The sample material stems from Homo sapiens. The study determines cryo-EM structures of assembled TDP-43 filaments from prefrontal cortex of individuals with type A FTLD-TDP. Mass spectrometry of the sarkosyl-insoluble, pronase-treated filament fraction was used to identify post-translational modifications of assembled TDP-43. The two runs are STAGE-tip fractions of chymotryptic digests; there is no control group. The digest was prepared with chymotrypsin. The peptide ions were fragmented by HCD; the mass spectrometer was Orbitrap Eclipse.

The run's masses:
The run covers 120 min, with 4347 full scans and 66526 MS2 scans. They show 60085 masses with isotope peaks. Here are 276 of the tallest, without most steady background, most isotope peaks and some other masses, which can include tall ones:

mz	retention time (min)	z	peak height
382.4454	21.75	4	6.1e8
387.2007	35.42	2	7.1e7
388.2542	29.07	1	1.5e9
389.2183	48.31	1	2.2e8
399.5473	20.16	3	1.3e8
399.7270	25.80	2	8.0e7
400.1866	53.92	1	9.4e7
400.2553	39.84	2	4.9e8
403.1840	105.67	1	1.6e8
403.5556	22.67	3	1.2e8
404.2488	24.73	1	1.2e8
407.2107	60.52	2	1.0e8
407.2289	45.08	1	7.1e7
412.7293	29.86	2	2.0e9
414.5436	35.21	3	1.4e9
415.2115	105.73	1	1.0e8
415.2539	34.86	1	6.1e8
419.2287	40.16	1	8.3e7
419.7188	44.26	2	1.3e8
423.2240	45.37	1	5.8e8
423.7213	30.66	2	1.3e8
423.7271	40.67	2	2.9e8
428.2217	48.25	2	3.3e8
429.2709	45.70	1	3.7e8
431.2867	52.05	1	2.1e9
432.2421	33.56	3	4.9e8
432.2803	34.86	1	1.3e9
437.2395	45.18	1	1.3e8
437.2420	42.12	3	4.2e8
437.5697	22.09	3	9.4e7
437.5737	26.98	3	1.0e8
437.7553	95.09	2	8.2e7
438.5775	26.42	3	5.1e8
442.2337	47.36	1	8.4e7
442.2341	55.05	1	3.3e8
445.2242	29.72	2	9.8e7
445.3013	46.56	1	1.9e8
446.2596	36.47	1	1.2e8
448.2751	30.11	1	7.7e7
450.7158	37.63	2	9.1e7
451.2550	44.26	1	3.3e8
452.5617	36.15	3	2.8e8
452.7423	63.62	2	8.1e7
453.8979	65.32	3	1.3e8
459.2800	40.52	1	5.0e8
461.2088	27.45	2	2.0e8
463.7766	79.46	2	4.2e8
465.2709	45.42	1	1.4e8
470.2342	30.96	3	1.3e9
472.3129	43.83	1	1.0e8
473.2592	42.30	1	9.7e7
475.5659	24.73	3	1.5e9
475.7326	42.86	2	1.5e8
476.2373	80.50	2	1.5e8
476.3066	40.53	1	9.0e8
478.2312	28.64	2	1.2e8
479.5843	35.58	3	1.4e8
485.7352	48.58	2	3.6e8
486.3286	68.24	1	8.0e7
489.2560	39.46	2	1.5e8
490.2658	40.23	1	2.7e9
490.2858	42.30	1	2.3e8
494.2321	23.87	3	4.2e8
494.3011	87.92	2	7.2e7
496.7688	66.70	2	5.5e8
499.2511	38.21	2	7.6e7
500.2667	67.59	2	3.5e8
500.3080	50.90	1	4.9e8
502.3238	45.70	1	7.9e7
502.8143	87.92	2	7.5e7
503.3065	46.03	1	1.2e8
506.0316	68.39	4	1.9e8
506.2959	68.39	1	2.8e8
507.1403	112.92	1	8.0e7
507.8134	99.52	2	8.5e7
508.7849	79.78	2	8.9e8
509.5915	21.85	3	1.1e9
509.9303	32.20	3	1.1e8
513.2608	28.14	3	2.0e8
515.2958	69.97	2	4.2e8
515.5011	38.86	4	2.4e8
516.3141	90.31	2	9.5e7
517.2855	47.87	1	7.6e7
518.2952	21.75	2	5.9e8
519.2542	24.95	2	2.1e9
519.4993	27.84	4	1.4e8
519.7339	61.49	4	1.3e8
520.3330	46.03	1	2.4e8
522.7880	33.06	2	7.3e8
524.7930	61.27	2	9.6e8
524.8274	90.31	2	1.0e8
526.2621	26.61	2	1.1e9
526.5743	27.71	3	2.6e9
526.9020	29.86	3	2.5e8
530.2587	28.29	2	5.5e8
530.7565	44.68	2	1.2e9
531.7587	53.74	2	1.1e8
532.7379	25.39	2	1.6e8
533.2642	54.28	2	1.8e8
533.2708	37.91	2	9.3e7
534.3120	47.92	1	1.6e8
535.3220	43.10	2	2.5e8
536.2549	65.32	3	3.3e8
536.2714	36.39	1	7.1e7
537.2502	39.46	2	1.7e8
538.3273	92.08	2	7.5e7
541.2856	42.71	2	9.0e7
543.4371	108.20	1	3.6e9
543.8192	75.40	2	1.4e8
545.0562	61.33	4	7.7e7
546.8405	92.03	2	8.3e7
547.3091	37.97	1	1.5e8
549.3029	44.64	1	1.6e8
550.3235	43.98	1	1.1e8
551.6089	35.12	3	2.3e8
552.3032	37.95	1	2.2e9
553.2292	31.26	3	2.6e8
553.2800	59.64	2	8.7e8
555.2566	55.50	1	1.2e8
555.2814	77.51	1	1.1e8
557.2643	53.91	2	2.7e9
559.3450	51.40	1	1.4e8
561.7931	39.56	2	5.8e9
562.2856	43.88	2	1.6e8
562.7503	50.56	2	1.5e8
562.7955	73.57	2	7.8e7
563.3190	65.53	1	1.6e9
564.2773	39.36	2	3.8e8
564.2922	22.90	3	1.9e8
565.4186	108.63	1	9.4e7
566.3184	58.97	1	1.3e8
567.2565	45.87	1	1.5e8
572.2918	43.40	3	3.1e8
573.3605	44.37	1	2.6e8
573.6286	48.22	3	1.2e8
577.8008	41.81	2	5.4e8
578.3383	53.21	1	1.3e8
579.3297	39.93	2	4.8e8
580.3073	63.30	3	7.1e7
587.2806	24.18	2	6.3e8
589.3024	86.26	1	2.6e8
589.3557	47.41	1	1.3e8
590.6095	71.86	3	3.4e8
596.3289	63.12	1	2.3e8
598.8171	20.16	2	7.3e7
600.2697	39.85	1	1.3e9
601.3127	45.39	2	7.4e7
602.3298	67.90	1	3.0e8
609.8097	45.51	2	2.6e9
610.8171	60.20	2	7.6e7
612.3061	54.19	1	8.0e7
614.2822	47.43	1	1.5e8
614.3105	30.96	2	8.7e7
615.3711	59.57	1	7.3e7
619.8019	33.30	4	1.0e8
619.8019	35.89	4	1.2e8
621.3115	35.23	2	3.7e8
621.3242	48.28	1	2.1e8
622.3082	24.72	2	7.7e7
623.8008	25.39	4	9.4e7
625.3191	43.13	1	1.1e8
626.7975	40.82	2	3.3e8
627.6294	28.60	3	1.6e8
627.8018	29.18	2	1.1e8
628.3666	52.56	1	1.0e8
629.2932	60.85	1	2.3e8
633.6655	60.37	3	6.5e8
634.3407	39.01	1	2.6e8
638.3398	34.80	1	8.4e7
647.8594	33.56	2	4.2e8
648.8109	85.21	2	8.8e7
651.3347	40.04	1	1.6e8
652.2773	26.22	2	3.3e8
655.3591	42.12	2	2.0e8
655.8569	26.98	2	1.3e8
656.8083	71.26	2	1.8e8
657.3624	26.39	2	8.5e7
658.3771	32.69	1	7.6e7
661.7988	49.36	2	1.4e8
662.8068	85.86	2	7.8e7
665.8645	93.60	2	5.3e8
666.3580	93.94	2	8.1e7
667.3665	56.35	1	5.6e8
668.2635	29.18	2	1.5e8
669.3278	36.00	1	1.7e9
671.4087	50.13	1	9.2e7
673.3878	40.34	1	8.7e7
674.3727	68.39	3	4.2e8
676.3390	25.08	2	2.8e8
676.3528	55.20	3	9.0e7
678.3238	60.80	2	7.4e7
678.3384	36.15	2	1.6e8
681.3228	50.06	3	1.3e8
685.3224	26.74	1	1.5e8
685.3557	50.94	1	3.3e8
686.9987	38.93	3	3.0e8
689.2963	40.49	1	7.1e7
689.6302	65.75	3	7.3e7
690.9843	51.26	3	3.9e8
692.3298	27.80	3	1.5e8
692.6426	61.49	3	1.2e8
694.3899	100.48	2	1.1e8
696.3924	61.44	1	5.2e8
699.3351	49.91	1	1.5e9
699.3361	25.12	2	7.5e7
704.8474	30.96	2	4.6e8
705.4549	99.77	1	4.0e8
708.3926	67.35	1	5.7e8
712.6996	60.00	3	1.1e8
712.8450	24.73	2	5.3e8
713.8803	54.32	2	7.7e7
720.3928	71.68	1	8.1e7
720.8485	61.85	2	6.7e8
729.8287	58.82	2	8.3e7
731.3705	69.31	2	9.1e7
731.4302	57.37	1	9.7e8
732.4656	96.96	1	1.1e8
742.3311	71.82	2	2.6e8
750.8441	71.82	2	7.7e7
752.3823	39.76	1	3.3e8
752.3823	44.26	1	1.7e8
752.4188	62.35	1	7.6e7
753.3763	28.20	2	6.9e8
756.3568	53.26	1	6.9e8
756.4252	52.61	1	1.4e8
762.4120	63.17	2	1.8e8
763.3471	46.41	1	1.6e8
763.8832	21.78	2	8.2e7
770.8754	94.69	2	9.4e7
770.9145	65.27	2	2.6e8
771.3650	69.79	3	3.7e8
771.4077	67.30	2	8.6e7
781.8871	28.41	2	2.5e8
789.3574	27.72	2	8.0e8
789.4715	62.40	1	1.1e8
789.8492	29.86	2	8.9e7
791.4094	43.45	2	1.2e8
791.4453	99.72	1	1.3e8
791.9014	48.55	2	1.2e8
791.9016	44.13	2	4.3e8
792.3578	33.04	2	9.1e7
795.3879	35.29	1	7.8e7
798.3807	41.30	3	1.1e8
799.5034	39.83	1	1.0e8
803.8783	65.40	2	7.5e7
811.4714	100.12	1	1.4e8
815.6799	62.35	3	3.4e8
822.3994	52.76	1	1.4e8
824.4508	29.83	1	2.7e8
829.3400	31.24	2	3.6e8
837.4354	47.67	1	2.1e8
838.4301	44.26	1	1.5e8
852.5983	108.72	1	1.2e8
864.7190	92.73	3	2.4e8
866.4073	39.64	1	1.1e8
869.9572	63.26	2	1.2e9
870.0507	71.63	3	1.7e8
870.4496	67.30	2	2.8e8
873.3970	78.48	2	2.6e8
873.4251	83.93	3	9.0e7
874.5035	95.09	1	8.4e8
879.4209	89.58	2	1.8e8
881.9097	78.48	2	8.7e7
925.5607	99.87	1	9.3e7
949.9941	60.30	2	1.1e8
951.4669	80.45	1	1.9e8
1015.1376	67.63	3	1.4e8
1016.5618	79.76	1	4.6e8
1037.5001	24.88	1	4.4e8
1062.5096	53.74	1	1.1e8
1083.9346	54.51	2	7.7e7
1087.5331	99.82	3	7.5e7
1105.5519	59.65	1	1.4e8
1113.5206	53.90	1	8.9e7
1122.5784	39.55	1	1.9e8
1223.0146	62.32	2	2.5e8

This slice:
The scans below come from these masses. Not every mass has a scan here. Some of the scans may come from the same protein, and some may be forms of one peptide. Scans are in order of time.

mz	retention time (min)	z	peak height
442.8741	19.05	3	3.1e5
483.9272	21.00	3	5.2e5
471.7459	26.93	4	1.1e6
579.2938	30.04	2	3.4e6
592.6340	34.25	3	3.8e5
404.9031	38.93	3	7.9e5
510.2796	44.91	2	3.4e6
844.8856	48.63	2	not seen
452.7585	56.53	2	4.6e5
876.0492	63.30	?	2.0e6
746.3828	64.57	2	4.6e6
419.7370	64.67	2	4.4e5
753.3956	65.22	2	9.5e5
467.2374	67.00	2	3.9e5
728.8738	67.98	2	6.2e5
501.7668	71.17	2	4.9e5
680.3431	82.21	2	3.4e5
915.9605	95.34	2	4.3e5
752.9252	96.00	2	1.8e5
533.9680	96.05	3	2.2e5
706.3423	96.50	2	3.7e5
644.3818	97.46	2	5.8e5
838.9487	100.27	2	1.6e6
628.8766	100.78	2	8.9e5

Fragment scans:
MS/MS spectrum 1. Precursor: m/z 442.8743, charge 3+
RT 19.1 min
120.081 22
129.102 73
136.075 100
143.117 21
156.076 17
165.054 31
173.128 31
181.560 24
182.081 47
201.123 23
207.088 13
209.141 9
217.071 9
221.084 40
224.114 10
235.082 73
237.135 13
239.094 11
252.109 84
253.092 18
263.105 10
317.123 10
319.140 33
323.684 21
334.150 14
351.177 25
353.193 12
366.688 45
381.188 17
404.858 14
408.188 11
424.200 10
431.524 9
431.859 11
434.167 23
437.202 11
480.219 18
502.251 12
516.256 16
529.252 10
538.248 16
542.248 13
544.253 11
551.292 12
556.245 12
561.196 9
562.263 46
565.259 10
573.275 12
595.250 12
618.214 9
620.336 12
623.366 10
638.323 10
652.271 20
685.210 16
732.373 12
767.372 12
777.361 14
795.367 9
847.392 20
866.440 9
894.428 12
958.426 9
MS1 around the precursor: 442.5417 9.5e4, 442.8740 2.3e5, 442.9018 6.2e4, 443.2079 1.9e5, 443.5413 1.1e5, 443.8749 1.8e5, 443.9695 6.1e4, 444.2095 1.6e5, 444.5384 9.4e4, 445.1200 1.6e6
Ions assigned: 136.075 = imm. Y, 182.081 = y1, 209.141 = internal HV-CO, 224.114 = a2, 235.082 = b2-NH3, 237.135 = internal HV, 252.109 = b2, 253.092 = internal DH, 319.140 = y2, 334.150 = b3-NH3, 351.177 = b3, 366.688 = y6 2+, 381.188 = internal KDH, 404.858 = y10 3+, 424.200 = y7 2+, 434.167 = y3, 437.202 = parent-NH3 3+, 480.219 = b4, 529.252 = y9-H2O 2+, 538.248 = y9 2+, 544.253 = y4-H2O, 562.263 = y4, 573.275 = b10 2+, 595.250 = b5, 652.271 = b6, 732.373 = y6, 847.392 = y7, 958.426 = y8-H2O
Interpretation: NHVEDGLKDHY (confident, 99%)

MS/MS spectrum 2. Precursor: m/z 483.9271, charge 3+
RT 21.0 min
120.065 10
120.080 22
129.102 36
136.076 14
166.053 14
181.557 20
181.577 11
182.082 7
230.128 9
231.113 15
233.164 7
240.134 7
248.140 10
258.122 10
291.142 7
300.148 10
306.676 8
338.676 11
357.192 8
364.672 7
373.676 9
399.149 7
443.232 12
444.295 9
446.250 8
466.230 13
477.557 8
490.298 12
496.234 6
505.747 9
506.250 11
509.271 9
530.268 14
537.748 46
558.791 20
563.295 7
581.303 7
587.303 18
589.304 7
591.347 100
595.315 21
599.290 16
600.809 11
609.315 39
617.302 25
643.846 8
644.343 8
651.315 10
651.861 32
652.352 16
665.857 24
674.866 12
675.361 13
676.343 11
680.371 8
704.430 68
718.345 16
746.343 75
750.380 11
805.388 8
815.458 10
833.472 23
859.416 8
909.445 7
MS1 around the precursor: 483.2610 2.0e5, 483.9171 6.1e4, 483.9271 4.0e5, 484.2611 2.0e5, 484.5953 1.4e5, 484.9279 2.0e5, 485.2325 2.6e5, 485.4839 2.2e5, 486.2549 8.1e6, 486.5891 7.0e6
Ions assigned: 120.065 = y1, 300.148 = b6-H2O 2+, 364.672 = b7-H2O 2+, 373.676 = b7 2+, 443.232 = b4, 490.298 = y4, 530.268 = b5, 558.791 = b10 2+, 589.304 = a6, 591.347 = y5, 599.290 = b6-H2O, 609.315 = b11 2+, 617.302 = b6, 665.857 = b12 2+, 674.866 = y12 2+, 704.430 = y6, 718.345 = a7, 746.343 = b7, 815.458 = y7-H2O, 833.472 = y7
Interpretation: TGRQSSEITRTIT (confident, 99%)

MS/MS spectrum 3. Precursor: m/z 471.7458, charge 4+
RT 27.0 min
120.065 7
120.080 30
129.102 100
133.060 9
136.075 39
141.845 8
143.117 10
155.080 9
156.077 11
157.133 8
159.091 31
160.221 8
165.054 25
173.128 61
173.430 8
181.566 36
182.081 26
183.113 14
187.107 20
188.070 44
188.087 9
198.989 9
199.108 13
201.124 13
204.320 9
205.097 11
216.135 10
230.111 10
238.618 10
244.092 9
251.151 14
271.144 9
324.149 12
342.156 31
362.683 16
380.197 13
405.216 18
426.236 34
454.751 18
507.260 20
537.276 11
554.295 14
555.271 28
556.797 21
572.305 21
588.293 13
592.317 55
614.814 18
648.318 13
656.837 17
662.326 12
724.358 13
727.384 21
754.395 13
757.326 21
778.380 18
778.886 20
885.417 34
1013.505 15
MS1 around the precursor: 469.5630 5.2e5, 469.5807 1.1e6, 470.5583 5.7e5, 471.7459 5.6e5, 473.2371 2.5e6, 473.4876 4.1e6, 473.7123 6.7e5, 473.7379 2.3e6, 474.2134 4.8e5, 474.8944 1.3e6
Ions assigned: 159.091 = imm. W, 199.108 = b2-NH3, 205.097 = y1, 216.135 = b2, 324.149 = y2-H2O, 342.156 = y2, 426.236 = b4-NH3, 507.260 = y8 2+, 554.295 = b5-H2O, 555.271 = b5-NH3, 556.797 = y9 2+, 572.305 = b5, 592.317 = y10 2+, 648.318 = y11-NH3 2+, 656.837 = y11 2+, 757.326 = y6, 778.380 = y13 2+, 778.886 = y13 2+ isotope, 885.417 = y7, 1013.505 = y8
Interpretation: KSLNEEAVKKDNSVHW (confident, 99%)

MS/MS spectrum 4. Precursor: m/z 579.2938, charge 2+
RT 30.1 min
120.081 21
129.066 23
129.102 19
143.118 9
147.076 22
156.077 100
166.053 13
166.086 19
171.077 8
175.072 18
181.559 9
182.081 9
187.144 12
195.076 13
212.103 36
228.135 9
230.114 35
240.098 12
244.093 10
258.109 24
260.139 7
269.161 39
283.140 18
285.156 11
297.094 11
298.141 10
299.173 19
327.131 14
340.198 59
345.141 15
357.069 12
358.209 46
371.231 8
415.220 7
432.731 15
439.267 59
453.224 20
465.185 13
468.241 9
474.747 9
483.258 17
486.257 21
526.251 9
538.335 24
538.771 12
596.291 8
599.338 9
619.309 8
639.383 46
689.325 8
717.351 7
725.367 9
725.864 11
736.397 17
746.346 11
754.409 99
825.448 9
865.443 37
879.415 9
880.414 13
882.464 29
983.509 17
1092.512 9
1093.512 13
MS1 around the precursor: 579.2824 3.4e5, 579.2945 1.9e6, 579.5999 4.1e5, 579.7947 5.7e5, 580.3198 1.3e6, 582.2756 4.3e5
Ions assigned: 147.076 = a2, 156.077 = y1, 175.072 = b2, 212.103 = internal TQ-H2O, 230.114 = internal TQ, 244.093 = internal QD, 258.109 = b3-H2O, 269.161 = y2, 327.131 = internal TQD-H2O, 340.198 = y3, 345.141 = internal TQD, 371.231 = internal TVVA, 415.220 = internal DTVV, 432.731 = y8-H2O 2+, 439.267 = y4, 483.258 = y9-H2O 2+, 538.335 = y5, 639.383 = y6, 736.397 = y7-H2O, 754.409 = y7, 865.443 = y8-NH3, 882.464 = y8, 983.509 = y9
Interpretation: SSTQDTVVALH (confident, 99%)

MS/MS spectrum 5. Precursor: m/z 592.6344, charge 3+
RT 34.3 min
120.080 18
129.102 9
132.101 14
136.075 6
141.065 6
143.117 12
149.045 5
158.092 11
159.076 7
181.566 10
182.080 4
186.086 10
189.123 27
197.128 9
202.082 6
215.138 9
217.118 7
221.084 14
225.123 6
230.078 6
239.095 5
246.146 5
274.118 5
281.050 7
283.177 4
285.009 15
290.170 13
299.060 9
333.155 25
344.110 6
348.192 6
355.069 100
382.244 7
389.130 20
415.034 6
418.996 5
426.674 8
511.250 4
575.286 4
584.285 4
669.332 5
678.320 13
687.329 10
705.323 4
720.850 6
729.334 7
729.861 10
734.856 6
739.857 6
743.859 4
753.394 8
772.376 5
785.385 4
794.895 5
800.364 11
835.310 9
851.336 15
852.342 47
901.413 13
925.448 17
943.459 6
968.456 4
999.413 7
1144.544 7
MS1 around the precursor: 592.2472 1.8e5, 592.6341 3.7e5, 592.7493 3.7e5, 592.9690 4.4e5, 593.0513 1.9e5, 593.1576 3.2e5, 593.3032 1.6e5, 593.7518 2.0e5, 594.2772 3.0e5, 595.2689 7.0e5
Ions assigned: 132.101 = y1, 189.123 = y2, 202.082 = a2, 230.078 = b2, 290.170 = y3, 678.320 = b13-H2O 2+, 687.329 = b13 2+, 729.334 = b6, 734.856 = b14-H2O 2+, 743.859 = b14 2+, 785.385 = b15-H2O 2+, 800.364 = b7, 901.413 = b8, 1144.544 = b10
Interpretation: NDSQRQATKDAGTITGL (confident, 99%)

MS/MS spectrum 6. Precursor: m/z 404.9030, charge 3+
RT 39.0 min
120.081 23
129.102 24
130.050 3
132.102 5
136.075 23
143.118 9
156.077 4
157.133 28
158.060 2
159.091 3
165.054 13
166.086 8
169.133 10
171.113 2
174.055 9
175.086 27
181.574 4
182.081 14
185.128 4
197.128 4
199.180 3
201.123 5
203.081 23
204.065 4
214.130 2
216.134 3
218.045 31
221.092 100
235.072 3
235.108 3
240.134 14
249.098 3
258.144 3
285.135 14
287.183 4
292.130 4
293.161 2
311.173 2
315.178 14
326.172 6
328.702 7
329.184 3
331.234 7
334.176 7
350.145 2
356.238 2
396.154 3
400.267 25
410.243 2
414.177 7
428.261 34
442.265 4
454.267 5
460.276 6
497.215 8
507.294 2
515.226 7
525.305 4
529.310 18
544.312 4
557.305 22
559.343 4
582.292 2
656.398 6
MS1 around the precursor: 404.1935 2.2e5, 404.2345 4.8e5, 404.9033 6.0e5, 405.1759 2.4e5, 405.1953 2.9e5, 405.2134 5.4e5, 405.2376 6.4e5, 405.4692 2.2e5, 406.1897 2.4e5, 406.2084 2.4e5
Ions assigned: 132.102 = y1, 185.128 = y2-H2O, 214.130 = b2, 287.183 = a3, 315.178 = b3, 328.702 = y6 2+, 331.234 = y3, 400.267 = a4, 428.261 = b4, 442.265 = y4-H2O, 460.276 = y4, 529.310 = a5, 557.305 = b5, 559.343 = y5, 656.398 = y6
Interpretation: RGTLEPVEKAL (confident, 99%)

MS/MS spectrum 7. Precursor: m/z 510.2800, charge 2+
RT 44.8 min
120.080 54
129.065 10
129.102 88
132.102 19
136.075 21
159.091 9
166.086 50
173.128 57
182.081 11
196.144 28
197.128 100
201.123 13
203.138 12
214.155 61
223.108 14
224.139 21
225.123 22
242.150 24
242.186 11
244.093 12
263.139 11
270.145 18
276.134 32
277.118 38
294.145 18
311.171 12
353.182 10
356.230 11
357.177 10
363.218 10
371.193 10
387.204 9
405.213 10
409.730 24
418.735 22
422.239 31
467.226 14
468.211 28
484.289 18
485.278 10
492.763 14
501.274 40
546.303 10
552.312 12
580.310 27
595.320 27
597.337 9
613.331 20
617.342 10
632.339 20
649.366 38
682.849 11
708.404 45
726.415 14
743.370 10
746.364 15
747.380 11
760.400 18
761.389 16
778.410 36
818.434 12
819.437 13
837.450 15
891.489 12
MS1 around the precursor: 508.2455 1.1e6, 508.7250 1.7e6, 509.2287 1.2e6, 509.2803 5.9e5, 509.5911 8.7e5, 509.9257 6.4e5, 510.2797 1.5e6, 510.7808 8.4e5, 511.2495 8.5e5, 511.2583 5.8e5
Ions assigned: 120.080 = imm. F, 166.086 = y1, 214.155 = a2, 224.139 = b2-H2O, 225.123 = b2-NH3, 242.150 = b2, 242.186 = internal LK, 244.093 = internal EGG, 276.134 = y2-H2O, 277.118 = y2-NH3, 294.145 = y2, 353.182 = b3-H2O, 356.230 = internal GGLK, 357.177 = internal LEGG, 371.193 = b3, 405.213 = y3-NH3, 418.735 = b8-H2O 2+, 422.239 = y3, 467.226 = b5-H2O, 468.211 = b5-NH3, 501.274 = parent-H2O 2+, 580.310 = b6-H2O, 632.339 = y6-NH3, 649.366 = y6, 708.404 = b7-H2O, 726.415 = b7, 760.400 = y7-H2O, 761.389 = y7-NH3, 778.410 = y7, 837.450 = b8-NH3, 891.489 = y8
Interpretation: QLEGGLKQF (confident, 99%)

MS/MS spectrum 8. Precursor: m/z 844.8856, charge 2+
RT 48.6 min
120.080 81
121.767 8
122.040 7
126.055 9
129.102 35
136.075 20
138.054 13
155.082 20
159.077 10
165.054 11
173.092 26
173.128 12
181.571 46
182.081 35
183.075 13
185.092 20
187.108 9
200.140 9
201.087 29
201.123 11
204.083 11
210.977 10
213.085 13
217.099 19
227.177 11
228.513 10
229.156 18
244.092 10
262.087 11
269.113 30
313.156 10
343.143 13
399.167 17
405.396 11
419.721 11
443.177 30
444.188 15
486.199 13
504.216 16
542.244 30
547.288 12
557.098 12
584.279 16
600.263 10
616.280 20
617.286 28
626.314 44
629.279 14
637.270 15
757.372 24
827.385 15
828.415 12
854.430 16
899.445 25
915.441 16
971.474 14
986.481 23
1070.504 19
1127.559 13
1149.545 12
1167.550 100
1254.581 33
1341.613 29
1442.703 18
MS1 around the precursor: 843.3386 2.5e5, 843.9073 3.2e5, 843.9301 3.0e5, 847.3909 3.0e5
Ions assigned: 120.080 = imm. F, 136.075 = imm. Y, 159.077 = internal SA, 173.092 = a2, 182.081 = y1, 183.075 = b2-H2O, 185.092 = internal SP, 201.087 = b2, 269.113 = y2, 443.177 = internal PSEE, 542.244 = internal PSEEV, 584.279 = y11 2+, 626.314 = y6, 854.430 = y8, 1070.504 = y10, 1149.545 = y11-H2O, 1167.550 = y11, 1254.581 = y12, 1341.613 = y13
Interpretation: EAFSSPSEEVKSAASY (confident, 99%)

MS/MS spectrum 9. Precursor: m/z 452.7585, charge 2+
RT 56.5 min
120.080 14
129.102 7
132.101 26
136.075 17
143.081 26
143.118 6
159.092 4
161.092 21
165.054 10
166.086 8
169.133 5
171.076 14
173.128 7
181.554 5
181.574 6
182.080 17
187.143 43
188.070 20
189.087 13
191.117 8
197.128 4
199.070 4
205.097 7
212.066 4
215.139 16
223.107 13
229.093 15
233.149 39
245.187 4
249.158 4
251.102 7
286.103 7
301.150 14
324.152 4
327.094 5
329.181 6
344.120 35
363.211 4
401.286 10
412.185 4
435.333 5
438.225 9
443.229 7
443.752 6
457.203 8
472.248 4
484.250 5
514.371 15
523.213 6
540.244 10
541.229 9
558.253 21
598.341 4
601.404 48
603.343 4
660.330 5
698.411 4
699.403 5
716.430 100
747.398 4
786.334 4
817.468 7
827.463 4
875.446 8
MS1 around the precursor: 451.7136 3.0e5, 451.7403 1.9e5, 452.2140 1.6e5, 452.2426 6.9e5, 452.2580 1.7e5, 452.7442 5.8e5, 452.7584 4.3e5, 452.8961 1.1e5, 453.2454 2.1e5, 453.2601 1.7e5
Ions assigned: 132.101 = y1, 161.092 = a2, 171.076 = b2-H2O, 189.087 = b2, 245.187 = y2, 286.103 = b3-H2O, 401.286 = y3, 443.752 = parent-H2O 2+, 472.248 = internal DSIR, 514.371 = y4, 601.404 = y5, 660.330 = b6, 698.411 = y6-H2O, 699.403 = y6-NH3, 716.430 = y6, 817.468 = y7
Interpretation: STDSIRLL (confident, 99%)

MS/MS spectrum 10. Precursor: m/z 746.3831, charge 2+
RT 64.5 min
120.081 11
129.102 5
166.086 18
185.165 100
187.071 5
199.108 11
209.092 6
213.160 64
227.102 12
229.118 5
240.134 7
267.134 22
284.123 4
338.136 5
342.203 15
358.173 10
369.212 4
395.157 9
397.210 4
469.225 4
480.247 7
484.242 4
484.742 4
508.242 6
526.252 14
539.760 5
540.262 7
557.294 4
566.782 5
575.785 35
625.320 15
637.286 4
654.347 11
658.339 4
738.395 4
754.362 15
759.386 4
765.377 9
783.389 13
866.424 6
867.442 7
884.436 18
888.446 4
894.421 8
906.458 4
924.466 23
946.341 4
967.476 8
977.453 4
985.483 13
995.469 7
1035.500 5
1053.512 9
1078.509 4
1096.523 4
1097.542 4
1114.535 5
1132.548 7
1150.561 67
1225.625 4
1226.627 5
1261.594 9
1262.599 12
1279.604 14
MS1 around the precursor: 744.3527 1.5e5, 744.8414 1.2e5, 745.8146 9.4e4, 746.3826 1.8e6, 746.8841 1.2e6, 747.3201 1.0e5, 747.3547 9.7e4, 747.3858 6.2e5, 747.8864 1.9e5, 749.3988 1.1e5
Ions assigned: 120.081 = imm. F, 166.086 = y1, 185.165 = a2, 187.071 = internal EG, 199.108 = internal EP-CO, 209.092 = internal EP-H2O, 213.160 = b2, 227.102 = internal EP, 229.118 = internal VE, 267.134 = y2, 284.123 = internal PEG, 342.203 = b3, 397.210 = internal PEGL, 526.252 = internal PEGLE, 566.782 = y10-H2O 2+, 575.785 = y10 2+, 625.320 = b6, 654.347 = internal PEGLEK, 754.362 = y6, 867.442 = b8, 906.458 = y8-H2O, 924.466 = y8, 1035.500 = y9-H2O, 1053.512 = y9, 1132.548 = y10-H2O, 1150.561 = y10, 1225.625 = b11, 1226.627 = b11 isotope, 1261.594 = y11-H2O, 1262.599 = y11-H2O isotope, 1279.604 = y11
Interpretation: LVEPEGLEKETTF (confident, 99%)

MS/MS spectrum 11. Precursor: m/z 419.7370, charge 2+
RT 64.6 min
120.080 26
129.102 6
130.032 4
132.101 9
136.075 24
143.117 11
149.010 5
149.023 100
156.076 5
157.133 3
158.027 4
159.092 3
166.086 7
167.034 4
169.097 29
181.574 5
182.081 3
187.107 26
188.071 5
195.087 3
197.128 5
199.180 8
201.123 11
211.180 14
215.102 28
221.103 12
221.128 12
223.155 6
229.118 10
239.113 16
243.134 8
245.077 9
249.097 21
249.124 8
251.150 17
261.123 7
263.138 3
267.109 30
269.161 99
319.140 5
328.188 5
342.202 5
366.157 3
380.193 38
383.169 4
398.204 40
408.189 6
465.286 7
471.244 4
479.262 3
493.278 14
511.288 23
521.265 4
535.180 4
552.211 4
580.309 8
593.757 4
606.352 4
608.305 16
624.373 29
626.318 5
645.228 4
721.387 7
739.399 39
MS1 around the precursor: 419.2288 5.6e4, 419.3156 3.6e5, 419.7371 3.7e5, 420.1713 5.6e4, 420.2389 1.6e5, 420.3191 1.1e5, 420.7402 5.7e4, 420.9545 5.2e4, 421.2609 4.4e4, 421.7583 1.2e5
Ions assigned: 132.101 = y1, 187.107 = a2, 201.123 = internal DL-CO, 215.102 = b2, 229.118 = internal DL, 239.113 = internal EH-CO, 243.134 = internal IE, 249.097 = internal EH-H2O, 251.150 = y2-H2O, 267.109 = internal EH, 269.161 = y2, 328.188 = b3, 342.202 = internal DLI, 380.193 = y3-H2O, 398.204 = y3, 471.244 = internal DLIE, 493.278 = y4-H2O, 511.288 = y4, 624.373 = y5, 721.387 = y6-H2O, 739.399 = y6
Interpretation: VDLIEHL (confident, 98%)

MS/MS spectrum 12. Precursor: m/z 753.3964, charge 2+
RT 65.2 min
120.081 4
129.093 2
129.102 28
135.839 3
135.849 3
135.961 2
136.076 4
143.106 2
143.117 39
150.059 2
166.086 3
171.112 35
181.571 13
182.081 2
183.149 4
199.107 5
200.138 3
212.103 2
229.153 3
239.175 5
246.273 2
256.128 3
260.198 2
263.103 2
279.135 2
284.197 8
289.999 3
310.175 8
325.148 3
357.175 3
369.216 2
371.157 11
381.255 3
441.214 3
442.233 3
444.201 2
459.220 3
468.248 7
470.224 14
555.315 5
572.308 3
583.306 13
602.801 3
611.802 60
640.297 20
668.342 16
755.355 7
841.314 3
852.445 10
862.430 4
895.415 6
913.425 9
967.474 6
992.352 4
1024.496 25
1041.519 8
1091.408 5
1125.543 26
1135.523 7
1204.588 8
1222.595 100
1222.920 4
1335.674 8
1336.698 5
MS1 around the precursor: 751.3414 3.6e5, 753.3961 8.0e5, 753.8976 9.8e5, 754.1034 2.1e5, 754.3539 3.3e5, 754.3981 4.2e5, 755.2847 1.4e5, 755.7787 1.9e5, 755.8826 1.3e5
Ions assigned: 136.076 = imm. Y, 143.117 = a2, 171.112 = b2, 182.081 = y1, 199.107 = internal PT, 200.138 = internal AK, 256.128 = internal PTG, 284.197 = b3, 310.175 = y2, 369.216 = internal LPTG, 371.157 = internal PTGD, 468.248 = y4, 470.224 = internal PTGDV, 583.306 = internal PTGDVI, 602.801 = y12-H2O 2+, 611.802 = y12 2+, 640.297 = y6, 668.342 = y13 2+, 852.445 = y8, 967.474 = y9, 1024.496 = y10, 1125.543 = y11, 1204.588 = y12-H2O, 1222.595 = y12, 1335.674 = y13
Interpretation: AVLPTGDVIGDSAKY (confident, 99%)

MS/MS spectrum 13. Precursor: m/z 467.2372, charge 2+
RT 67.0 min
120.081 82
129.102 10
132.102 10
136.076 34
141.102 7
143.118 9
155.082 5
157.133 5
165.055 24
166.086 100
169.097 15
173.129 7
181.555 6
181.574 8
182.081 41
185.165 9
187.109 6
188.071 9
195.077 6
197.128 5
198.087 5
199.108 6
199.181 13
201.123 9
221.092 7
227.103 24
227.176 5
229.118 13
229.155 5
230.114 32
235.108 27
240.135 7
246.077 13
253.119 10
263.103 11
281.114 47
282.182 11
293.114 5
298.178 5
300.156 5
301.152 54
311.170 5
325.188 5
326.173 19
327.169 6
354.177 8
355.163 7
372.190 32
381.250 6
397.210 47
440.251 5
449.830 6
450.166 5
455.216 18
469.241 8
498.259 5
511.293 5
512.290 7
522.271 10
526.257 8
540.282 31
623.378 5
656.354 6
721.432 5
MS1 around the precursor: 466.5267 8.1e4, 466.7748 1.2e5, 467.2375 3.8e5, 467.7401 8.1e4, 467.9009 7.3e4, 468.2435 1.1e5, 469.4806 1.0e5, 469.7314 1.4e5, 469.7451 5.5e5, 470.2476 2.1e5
Ions assigned: 120.081 = imm. F, 141.102 = internal AP-CO, 166.086 = y1, 169.097 = internal AP, 201.123 = internal LD-CO, 229.118 = internal LD, 230.114 = b2, 240.135 = internal AAP, 263.103 = y2-H2O, 281.114 = y2, 282.182 = internal PAL, 300.156 = internal ALD, 301.152 = b3, 311.170 = internal AAPA, 354.177 = b4-H2O, 355.163 = b4-NH3, 372.190 = b4, 397.210 = internal PALD, 469.241 = b5, 522.271 = b6-H2O, 540.282 = b6
Interpretation: TQAAPALDF (confident, 98%)

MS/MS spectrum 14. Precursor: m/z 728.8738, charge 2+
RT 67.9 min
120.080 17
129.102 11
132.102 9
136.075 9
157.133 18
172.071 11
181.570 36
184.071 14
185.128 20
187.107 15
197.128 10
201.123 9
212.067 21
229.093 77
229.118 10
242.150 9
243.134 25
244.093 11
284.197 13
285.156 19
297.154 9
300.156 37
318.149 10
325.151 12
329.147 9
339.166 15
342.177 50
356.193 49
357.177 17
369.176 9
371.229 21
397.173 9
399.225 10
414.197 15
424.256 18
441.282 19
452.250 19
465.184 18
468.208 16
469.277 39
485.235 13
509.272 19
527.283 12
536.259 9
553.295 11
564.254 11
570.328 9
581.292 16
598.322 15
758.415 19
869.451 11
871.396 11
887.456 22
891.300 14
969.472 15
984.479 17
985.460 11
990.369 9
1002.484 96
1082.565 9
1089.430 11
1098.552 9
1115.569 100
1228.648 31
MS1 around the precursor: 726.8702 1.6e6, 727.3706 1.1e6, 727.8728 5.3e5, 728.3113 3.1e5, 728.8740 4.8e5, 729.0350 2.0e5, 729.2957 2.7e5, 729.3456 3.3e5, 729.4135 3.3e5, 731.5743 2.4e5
Ions assigned: 132.102 = y1, 212.067 = b2-NH3, 229.093 = b2, 229.118 = y2-H2O, 242.150 = internal IQ, 244.093 = internal EN, 325.151 = b3-NH3, 342.177 = b3, 357.177 = y3-H2O, 758.415 = y6, 869.451 = y7-H2O, 887.456 = y7, 969.472 = b8, 984.479 = y8-H2O, 985.460 = y8-NH3, 1002.484 = y8, 1082.565 = b9, 1115.569 = y9, 1228.648 = y10
Interpretation: NNLLDENRIQDL (confident, 99%)

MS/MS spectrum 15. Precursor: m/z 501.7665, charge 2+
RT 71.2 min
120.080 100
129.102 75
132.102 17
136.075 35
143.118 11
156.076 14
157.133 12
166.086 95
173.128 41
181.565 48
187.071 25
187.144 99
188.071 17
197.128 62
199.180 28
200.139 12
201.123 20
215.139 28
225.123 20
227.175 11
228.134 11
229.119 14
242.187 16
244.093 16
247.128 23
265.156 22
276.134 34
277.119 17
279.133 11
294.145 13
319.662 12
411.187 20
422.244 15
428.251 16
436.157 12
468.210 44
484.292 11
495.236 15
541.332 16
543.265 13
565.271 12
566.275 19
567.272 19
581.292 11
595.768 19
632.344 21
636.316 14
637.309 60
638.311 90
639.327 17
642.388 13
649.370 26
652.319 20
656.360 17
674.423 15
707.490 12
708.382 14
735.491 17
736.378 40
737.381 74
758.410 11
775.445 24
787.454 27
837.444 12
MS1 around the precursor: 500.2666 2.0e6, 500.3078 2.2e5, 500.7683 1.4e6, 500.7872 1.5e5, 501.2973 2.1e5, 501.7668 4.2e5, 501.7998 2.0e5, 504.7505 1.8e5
Against scan 7, this peptide measures about 17.03 Da lighter. Shared peaks include that scan's y1, y2, y3 and y6. Shifted by that mass: scan 7's b2 to 225.123.
Ions assigned: 120.080 = imm. F, 166.086 = y1, 197.128 = a2, 225.123 = b2, 228.134 = internal GGL, 244.093 = internal EGG, 276.134 = y2-H2O, 277.119 = y2-NH3, 294.145 = y2, 411.187 = b4, 422.244 = y3, 468.210 = b5, 581.292 = b6, 632.344 = y6-NH3, 649.370 = y6, 837.444 = b8
Interpretation: (-17.03)-QLEGGLKQF (confident, 99%)

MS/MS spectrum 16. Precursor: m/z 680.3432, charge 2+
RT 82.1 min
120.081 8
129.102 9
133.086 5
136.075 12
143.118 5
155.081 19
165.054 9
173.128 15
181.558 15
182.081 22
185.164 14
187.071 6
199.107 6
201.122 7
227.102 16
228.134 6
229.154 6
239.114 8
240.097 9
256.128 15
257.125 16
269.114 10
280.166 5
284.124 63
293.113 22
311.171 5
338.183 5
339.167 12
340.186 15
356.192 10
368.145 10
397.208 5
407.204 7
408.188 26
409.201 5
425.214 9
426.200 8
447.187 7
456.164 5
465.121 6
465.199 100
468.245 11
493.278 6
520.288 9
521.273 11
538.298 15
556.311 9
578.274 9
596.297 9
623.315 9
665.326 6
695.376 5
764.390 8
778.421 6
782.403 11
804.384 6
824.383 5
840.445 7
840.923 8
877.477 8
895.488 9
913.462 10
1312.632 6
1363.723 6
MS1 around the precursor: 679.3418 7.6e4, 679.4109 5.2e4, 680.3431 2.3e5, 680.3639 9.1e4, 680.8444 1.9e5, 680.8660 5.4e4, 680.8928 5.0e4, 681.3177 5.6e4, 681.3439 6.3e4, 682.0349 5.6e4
Ions assigned: 136.075 = imm. Y, 155.081 = internal PG, 173.128 = internal SL-CO, 182.081 = y1, 187.071 = internal GE, 199.107 = internal PE-CO, 201.122 = internal SL, 227.102 = internal PE, 228.134 = internal QV, 239.114 = b2-H2O, 240.097 = b2-NH3, 257.125 = b2, 284.124 = internal PGE, 293.113 = y2-H2O, 338.183 = b3-H2O, 339.167 = b3-NH3, 340.186 = internal LPE, 356.192 = b3, 368.145 = y3, 397.208 = internal ELPG, 425.214 = b4-H2O, 426.200 = b4-NH3, 447.187 = y4-H2O, 465.199 = y4, 538.298 = b5-H2O, 556.311 = b5, 764.390 = b7-H2O, 782.403 = b7, 804.384 = y7, 877.477 = b8-H2O, 895.488 = b8
Interpretation: QQVSLPELPGEY (confident, 99%)

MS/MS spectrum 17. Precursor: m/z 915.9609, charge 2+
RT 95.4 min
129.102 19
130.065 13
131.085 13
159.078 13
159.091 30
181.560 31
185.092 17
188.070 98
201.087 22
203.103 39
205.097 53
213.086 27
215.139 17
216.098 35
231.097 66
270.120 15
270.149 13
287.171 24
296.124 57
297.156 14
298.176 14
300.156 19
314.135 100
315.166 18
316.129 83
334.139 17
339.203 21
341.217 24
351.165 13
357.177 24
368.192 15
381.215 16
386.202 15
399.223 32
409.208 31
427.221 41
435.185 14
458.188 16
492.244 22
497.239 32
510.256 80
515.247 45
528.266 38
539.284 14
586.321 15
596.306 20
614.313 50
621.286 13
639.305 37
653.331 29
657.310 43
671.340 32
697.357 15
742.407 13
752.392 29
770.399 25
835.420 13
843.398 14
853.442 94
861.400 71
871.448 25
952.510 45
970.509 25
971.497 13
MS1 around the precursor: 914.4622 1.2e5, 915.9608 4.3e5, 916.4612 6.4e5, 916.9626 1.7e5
Ions assigned: 159.078 = b2, 159.091 = imm. W, 185.092 = internal PD-CO, 201.087 = internal AE, 203.103 = internal TE-CO, 205.097 = y1, 213.086 = internal PD, 215.139 = internal TI, 216.098 = b3, 231.097 = internal TE, 287.171 = a4, 296.124 = internal PDT-H2O, 297.156 = b4-H2O, 298.176 = internal TVP, 300.156 = internal VAE, 314.135 = internal PDT, 315.166 = b4, 316.129 = y2-H2O, 334.139 = y2, 357.177 = internal GVAE, 368.192 = b5-H2O, 386.202 = b5, 399.223 = internal VAEV, 427.221 = internal PDTI, 435.185 = y3, 497.239 = b6-H2O, 515.247 = b6, 528.266 = internal PDTIT, 586.321 = a7, 596.306 = b7-H2O, 614.313 = b7, 653.331 = b8-H2O, 657.310 = internal PDTITE, 671.340 = b8, 742.407 = a9, 752.392 = b9-H2O, 770.399 = b9, 843.398 = y7-H2O, 853.442 = b10-H2O, 861.400 = y7, 871.448 = b10, 952.510 = b11-H2O, 970.509 = b11
Interpretation: SAGVAEVGVTVPDTITEW (confident, 99%)

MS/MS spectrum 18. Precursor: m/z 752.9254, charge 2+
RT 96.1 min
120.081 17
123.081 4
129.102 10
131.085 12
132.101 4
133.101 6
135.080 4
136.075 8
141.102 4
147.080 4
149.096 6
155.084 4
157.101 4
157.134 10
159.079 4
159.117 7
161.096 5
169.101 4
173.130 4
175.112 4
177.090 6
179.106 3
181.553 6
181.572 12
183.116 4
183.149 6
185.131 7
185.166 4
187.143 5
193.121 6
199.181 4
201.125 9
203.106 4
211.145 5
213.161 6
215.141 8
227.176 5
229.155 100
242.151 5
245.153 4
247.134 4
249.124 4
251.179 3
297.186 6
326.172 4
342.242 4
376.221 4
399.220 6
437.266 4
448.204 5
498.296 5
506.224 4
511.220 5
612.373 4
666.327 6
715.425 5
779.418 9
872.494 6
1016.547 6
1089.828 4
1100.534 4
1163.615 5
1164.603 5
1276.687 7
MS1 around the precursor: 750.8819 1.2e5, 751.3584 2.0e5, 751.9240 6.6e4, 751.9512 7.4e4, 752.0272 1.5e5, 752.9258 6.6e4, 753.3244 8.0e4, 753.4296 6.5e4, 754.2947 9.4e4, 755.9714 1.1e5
Ions assigned: 120.081 = imm. F, 132.101 = y1, 157.134 = a2, 185.131 = b2, 211.145 = y2-H2O, 229.155 = y2, 342.242 = y3, 399.220 = b4, 498.296 = b5, 872.494 = b8, 1016.547 = b10, 1163.615 = b11, 1276.687 = b12
Interpretation: AIVDVKM(+15.99)VSGFIPL (confident, 99%)

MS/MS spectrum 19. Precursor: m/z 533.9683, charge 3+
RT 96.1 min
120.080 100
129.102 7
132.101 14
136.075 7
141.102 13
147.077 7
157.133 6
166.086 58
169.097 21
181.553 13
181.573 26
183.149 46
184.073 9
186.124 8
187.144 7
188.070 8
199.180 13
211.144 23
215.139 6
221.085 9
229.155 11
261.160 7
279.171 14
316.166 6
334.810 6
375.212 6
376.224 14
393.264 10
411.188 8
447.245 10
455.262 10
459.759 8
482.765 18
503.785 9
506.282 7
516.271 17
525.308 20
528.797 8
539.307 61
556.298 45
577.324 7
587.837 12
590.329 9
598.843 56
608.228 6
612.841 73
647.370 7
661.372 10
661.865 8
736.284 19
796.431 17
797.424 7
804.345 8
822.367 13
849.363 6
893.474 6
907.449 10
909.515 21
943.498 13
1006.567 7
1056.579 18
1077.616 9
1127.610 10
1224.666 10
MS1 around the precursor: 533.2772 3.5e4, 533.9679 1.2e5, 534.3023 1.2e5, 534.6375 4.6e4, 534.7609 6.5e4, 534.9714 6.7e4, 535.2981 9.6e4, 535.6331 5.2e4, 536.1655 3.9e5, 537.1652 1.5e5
Ions assigned: 120.080 = imm. F, 157.133 = a2, 166.086 = y1, 261.160 = y2-H2O, 279.171 = y2, 316.166 = internal PAF, 376.224 = y3, 455.262 = b8 2+, 503.785 = b9 2+, 539.307 = b10 2+, 612.841 = b11 2+, 661.372 = b12 2+, 796.431 = b7, 909.515 = b8, 1006.567 = b9, 1077.616 = b10, 1224.666 = b11
Interpretation: ALRKPDDLPAFPLF (confident, 99%)

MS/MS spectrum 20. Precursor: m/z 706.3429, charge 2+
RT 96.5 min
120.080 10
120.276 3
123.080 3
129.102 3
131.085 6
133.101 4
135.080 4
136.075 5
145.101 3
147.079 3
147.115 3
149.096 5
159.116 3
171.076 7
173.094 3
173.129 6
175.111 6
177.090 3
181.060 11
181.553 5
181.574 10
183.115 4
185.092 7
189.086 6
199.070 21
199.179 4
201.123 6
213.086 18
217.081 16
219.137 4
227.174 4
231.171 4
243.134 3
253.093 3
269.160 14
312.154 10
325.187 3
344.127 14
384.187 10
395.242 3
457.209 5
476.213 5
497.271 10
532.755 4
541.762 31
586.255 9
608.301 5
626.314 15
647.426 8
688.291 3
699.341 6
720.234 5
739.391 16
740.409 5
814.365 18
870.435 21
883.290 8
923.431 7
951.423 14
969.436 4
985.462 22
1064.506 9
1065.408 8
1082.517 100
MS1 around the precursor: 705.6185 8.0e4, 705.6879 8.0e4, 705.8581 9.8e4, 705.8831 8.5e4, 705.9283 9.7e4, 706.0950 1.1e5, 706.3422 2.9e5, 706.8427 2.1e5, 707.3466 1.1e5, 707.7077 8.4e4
Ions assigned: 173.129 = internal SI-CO, 185.092 = internal PD-CO, 189.086 = a2, 199.070 = b2-H2O, 201.123 = internal SI, 213.086 = internal PD, 217.081 = b2, 243.134 = internal LE, 253.093 = internal DH, 269.160 = y2, 312.154 = b3-H2O, 344.127 = internal PDM, 384.187 = y3, 457.209 = internal IPDM, 497.271 = y4, 532.755 = y9-H2O 2+, 541.762 = y9 2+, 586.255 = internal PDMLE, 608.301 = y5-H2O, 626.314 = y5, 699.341 = internal PDMLEL, 739.391 = y6, 870.435 = y7, 985.462 = y8, 1064.506 = y9-H2O, 1082.517 = y9
Interpretation: ESIPDMLELDHL (confident, 99%)

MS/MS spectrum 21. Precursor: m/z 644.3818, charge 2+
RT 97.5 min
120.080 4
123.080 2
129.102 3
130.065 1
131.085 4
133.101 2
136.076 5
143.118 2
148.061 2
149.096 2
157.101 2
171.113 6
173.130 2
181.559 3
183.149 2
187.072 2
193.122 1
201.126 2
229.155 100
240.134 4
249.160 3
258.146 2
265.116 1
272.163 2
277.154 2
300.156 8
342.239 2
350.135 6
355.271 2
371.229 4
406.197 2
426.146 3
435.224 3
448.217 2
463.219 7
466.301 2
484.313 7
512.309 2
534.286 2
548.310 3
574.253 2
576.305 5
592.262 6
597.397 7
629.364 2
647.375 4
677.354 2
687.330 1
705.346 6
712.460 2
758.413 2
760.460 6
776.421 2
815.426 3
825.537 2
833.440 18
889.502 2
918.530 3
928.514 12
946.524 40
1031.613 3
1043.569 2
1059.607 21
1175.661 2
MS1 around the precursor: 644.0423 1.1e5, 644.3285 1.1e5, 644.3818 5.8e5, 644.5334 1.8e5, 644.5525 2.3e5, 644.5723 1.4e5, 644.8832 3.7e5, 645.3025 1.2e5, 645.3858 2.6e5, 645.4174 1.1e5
Ions assigned: 136.076 = imm. Y, 143.118 = a2, 171.113 = b2, 187.072 = internal GE, 229.155 = y2, 240.134 = internal EK-H2O, 249.160 = internal YL-CO, 258.146 = internal EK, 272.163 = a3, 277.154 = internal YL, 300.156 = b3, 342.239 = y3, 350.135 = internal GEY, 355.271 = internal KII, 371.229 = internal LEK, 406.197 = internal EYL, 435.224 = a4, 463.219 = b4, 484.313 = internal LEKI, 548.310 = a5, 576.305 = b5, 677.354 = a6, 687.330 = b6-H2O, 705.346 = b6, 712.460 = y6, 815.426 = b7-H2O, 825.537 = y7, 833.440 = b7, 918.530 = a8, 928.514 = b8-H2O, 946.524 = b8, 1031.613 = a9, 1059.607 = b9
Interpretation: IGEYLEKIIPL (confident, 99%)

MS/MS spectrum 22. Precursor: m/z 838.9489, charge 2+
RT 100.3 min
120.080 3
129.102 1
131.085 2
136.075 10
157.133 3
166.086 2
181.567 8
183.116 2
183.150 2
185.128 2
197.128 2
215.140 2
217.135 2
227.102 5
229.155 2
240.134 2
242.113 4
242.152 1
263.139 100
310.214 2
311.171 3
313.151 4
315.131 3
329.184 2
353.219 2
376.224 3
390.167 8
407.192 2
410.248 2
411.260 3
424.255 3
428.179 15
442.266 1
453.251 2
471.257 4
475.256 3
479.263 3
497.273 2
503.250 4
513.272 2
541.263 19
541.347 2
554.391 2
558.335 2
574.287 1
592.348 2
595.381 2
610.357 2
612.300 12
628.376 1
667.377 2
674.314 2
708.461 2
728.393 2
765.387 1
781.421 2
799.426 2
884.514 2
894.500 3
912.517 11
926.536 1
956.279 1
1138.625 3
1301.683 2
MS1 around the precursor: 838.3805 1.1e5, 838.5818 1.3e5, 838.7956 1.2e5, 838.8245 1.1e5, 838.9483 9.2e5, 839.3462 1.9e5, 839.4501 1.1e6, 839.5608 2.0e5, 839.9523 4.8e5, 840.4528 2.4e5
Ions assigned: 120.080 = imm. F, 136.075 = imm. Y, 157.133 = a2, 166.086 = y1, 185.128 = b2, 227.102 = internal PE, 242.152 = b3, 263.139 = y2, 311.171 = b4-H2O, 329.184 = b4, 376.224 = y3, 390.167 = internal PEY, 424.255 = b5-H2O, 442.266 = b5, 503.250 = internal LPEY, 610.357 = b7-H2O, 628.376 = b7, 667.377 = b8-H2O, 765.387 = y6, 781.421 = b9-H2O, 799.426 = b9, 894.500 = b10-H2O, 912.517 = b10, 1138.625 = b12, 1301.683 = b13
Interpretation: ALGSISVGNLPEYLPF (confident, 99%)

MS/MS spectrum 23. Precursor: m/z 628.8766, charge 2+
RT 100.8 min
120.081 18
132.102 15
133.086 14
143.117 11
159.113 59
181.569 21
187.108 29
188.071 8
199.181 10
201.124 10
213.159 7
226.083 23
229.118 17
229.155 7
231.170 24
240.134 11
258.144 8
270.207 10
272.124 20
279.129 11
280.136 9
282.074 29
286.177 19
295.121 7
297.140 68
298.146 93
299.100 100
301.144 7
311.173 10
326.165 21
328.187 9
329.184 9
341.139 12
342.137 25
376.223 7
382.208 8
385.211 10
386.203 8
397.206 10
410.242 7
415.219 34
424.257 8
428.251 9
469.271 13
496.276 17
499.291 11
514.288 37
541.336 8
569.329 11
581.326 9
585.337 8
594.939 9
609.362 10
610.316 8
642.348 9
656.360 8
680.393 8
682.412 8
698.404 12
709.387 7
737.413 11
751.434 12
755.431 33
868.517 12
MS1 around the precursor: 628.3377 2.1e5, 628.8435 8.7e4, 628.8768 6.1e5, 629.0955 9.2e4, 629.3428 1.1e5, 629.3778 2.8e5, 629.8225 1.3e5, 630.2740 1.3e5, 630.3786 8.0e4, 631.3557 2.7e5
Ions assigned: 132.102 = y1, 159.113 = a2, 187.108 = b2, 213.159 = y2-H2O, 231.170 = y2, 240.134 = internal GIS-H2O, 258.144 = internal GIS, 286.177 = b3, 328.187 = internal VVE, 329.184 = internal AGIS, 397.206 = b4-H2O, 415.219 = b4, 496.276 = b5-H2O, 514.288 = b5, 541.336 = y6-H2O, 609.362 = b6-H2O, 680.393 = b7-H2O, 698.404 = b7, 737.413 = b8-H2O, 755.431 = b8, 868.517 = b9
Interpretation: SVVEVIAGISAVL (confident, 99%)

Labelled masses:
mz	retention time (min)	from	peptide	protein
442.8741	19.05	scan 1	NHVEDGLKDHY	CAND1 (or a close relative)
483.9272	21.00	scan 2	TGRQSSEITRTIT	A2M
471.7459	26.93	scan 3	KSLNEEAVKKDNSVHW	A2M
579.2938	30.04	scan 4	SSTQDTVVALH	A2M (or a close relative)
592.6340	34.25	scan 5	NDSQRQATKDAGTITGL	HSPA2
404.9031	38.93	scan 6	RGTLEPVEKAL	HSPA2 (or a close relative)
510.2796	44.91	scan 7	QLEGGLKQF	A2M
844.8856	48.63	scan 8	EAFSSPSEEVKSAASY	CAND1
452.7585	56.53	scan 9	STDSIRLL	CAND1
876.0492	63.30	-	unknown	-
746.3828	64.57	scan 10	LVEPEGLEKETTF	A2M
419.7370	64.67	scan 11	VDLIEHL	CAND1
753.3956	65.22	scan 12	AVLPTGDVIGDSAKY	A2M
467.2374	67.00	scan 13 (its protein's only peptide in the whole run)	TQAAPALDF	QPRT (rests on one peptide)
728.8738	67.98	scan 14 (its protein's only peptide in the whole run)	NNLLDENRIQDL	CUL4B (rests on one peptide)
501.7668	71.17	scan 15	(-17.03)-QLEGGLKQF	A2M
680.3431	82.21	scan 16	QQVSLPELPGEY	A2M
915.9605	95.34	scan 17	SAGVAEVGVTVPDTITEW	A2M
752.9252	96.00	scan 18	AIVDVKM(+15.99)VSGFIPL	A2M
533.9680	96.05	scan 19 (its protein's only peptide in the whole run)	ALRKPDDLPAFPLF	SLC44A2 (rests on one peptide)
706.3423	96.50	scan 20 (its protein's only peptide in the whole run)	ESIPDMLELDHL	UGP2 (rests on one peptide)
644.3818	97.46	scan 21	IGEYLEKIIPL	CAND1
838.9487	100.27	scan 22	ALGSISVGNLPEYLPF	CAND1
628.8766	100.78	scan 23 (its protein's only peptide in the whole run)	SVVEVIAGISAVL	MLC1 (rests on one peptide)

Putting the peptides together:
- Scans 1, 8, 9, 11, 21 and 22: 6 peptides of Cullin-associated NEDD8-dissociated protein 1 (CAND1, Q86VP6). These scans cover residues 212-218, 249-259, 830-837, 863-894 and 1107-1117 of its 1230 residues. 1 of the peptides could also come from a close relative.
- Scans 2, 3, 4, 7, 10, 12, 15, 16, 17 and 18: 9 peptides of Alpha-2-macroglobulin (A2M, P01023). These scans cover residues 182-190, 336-348, 544-558, 748-765, 904-916, 1168-1183, 1249-1259, 1301-1312 and 1379-1392 of its 1474 residues. 1 of the peptides could also come from a close relative.
- Scans 5 and 6: 2 peptides of Heat shock-related 70 kDa protein 2 (HSPA2, P54652). These scans cover residues 152-168 and 314-324 of its 639 residues. 1 of the peptides could also come from a close relative.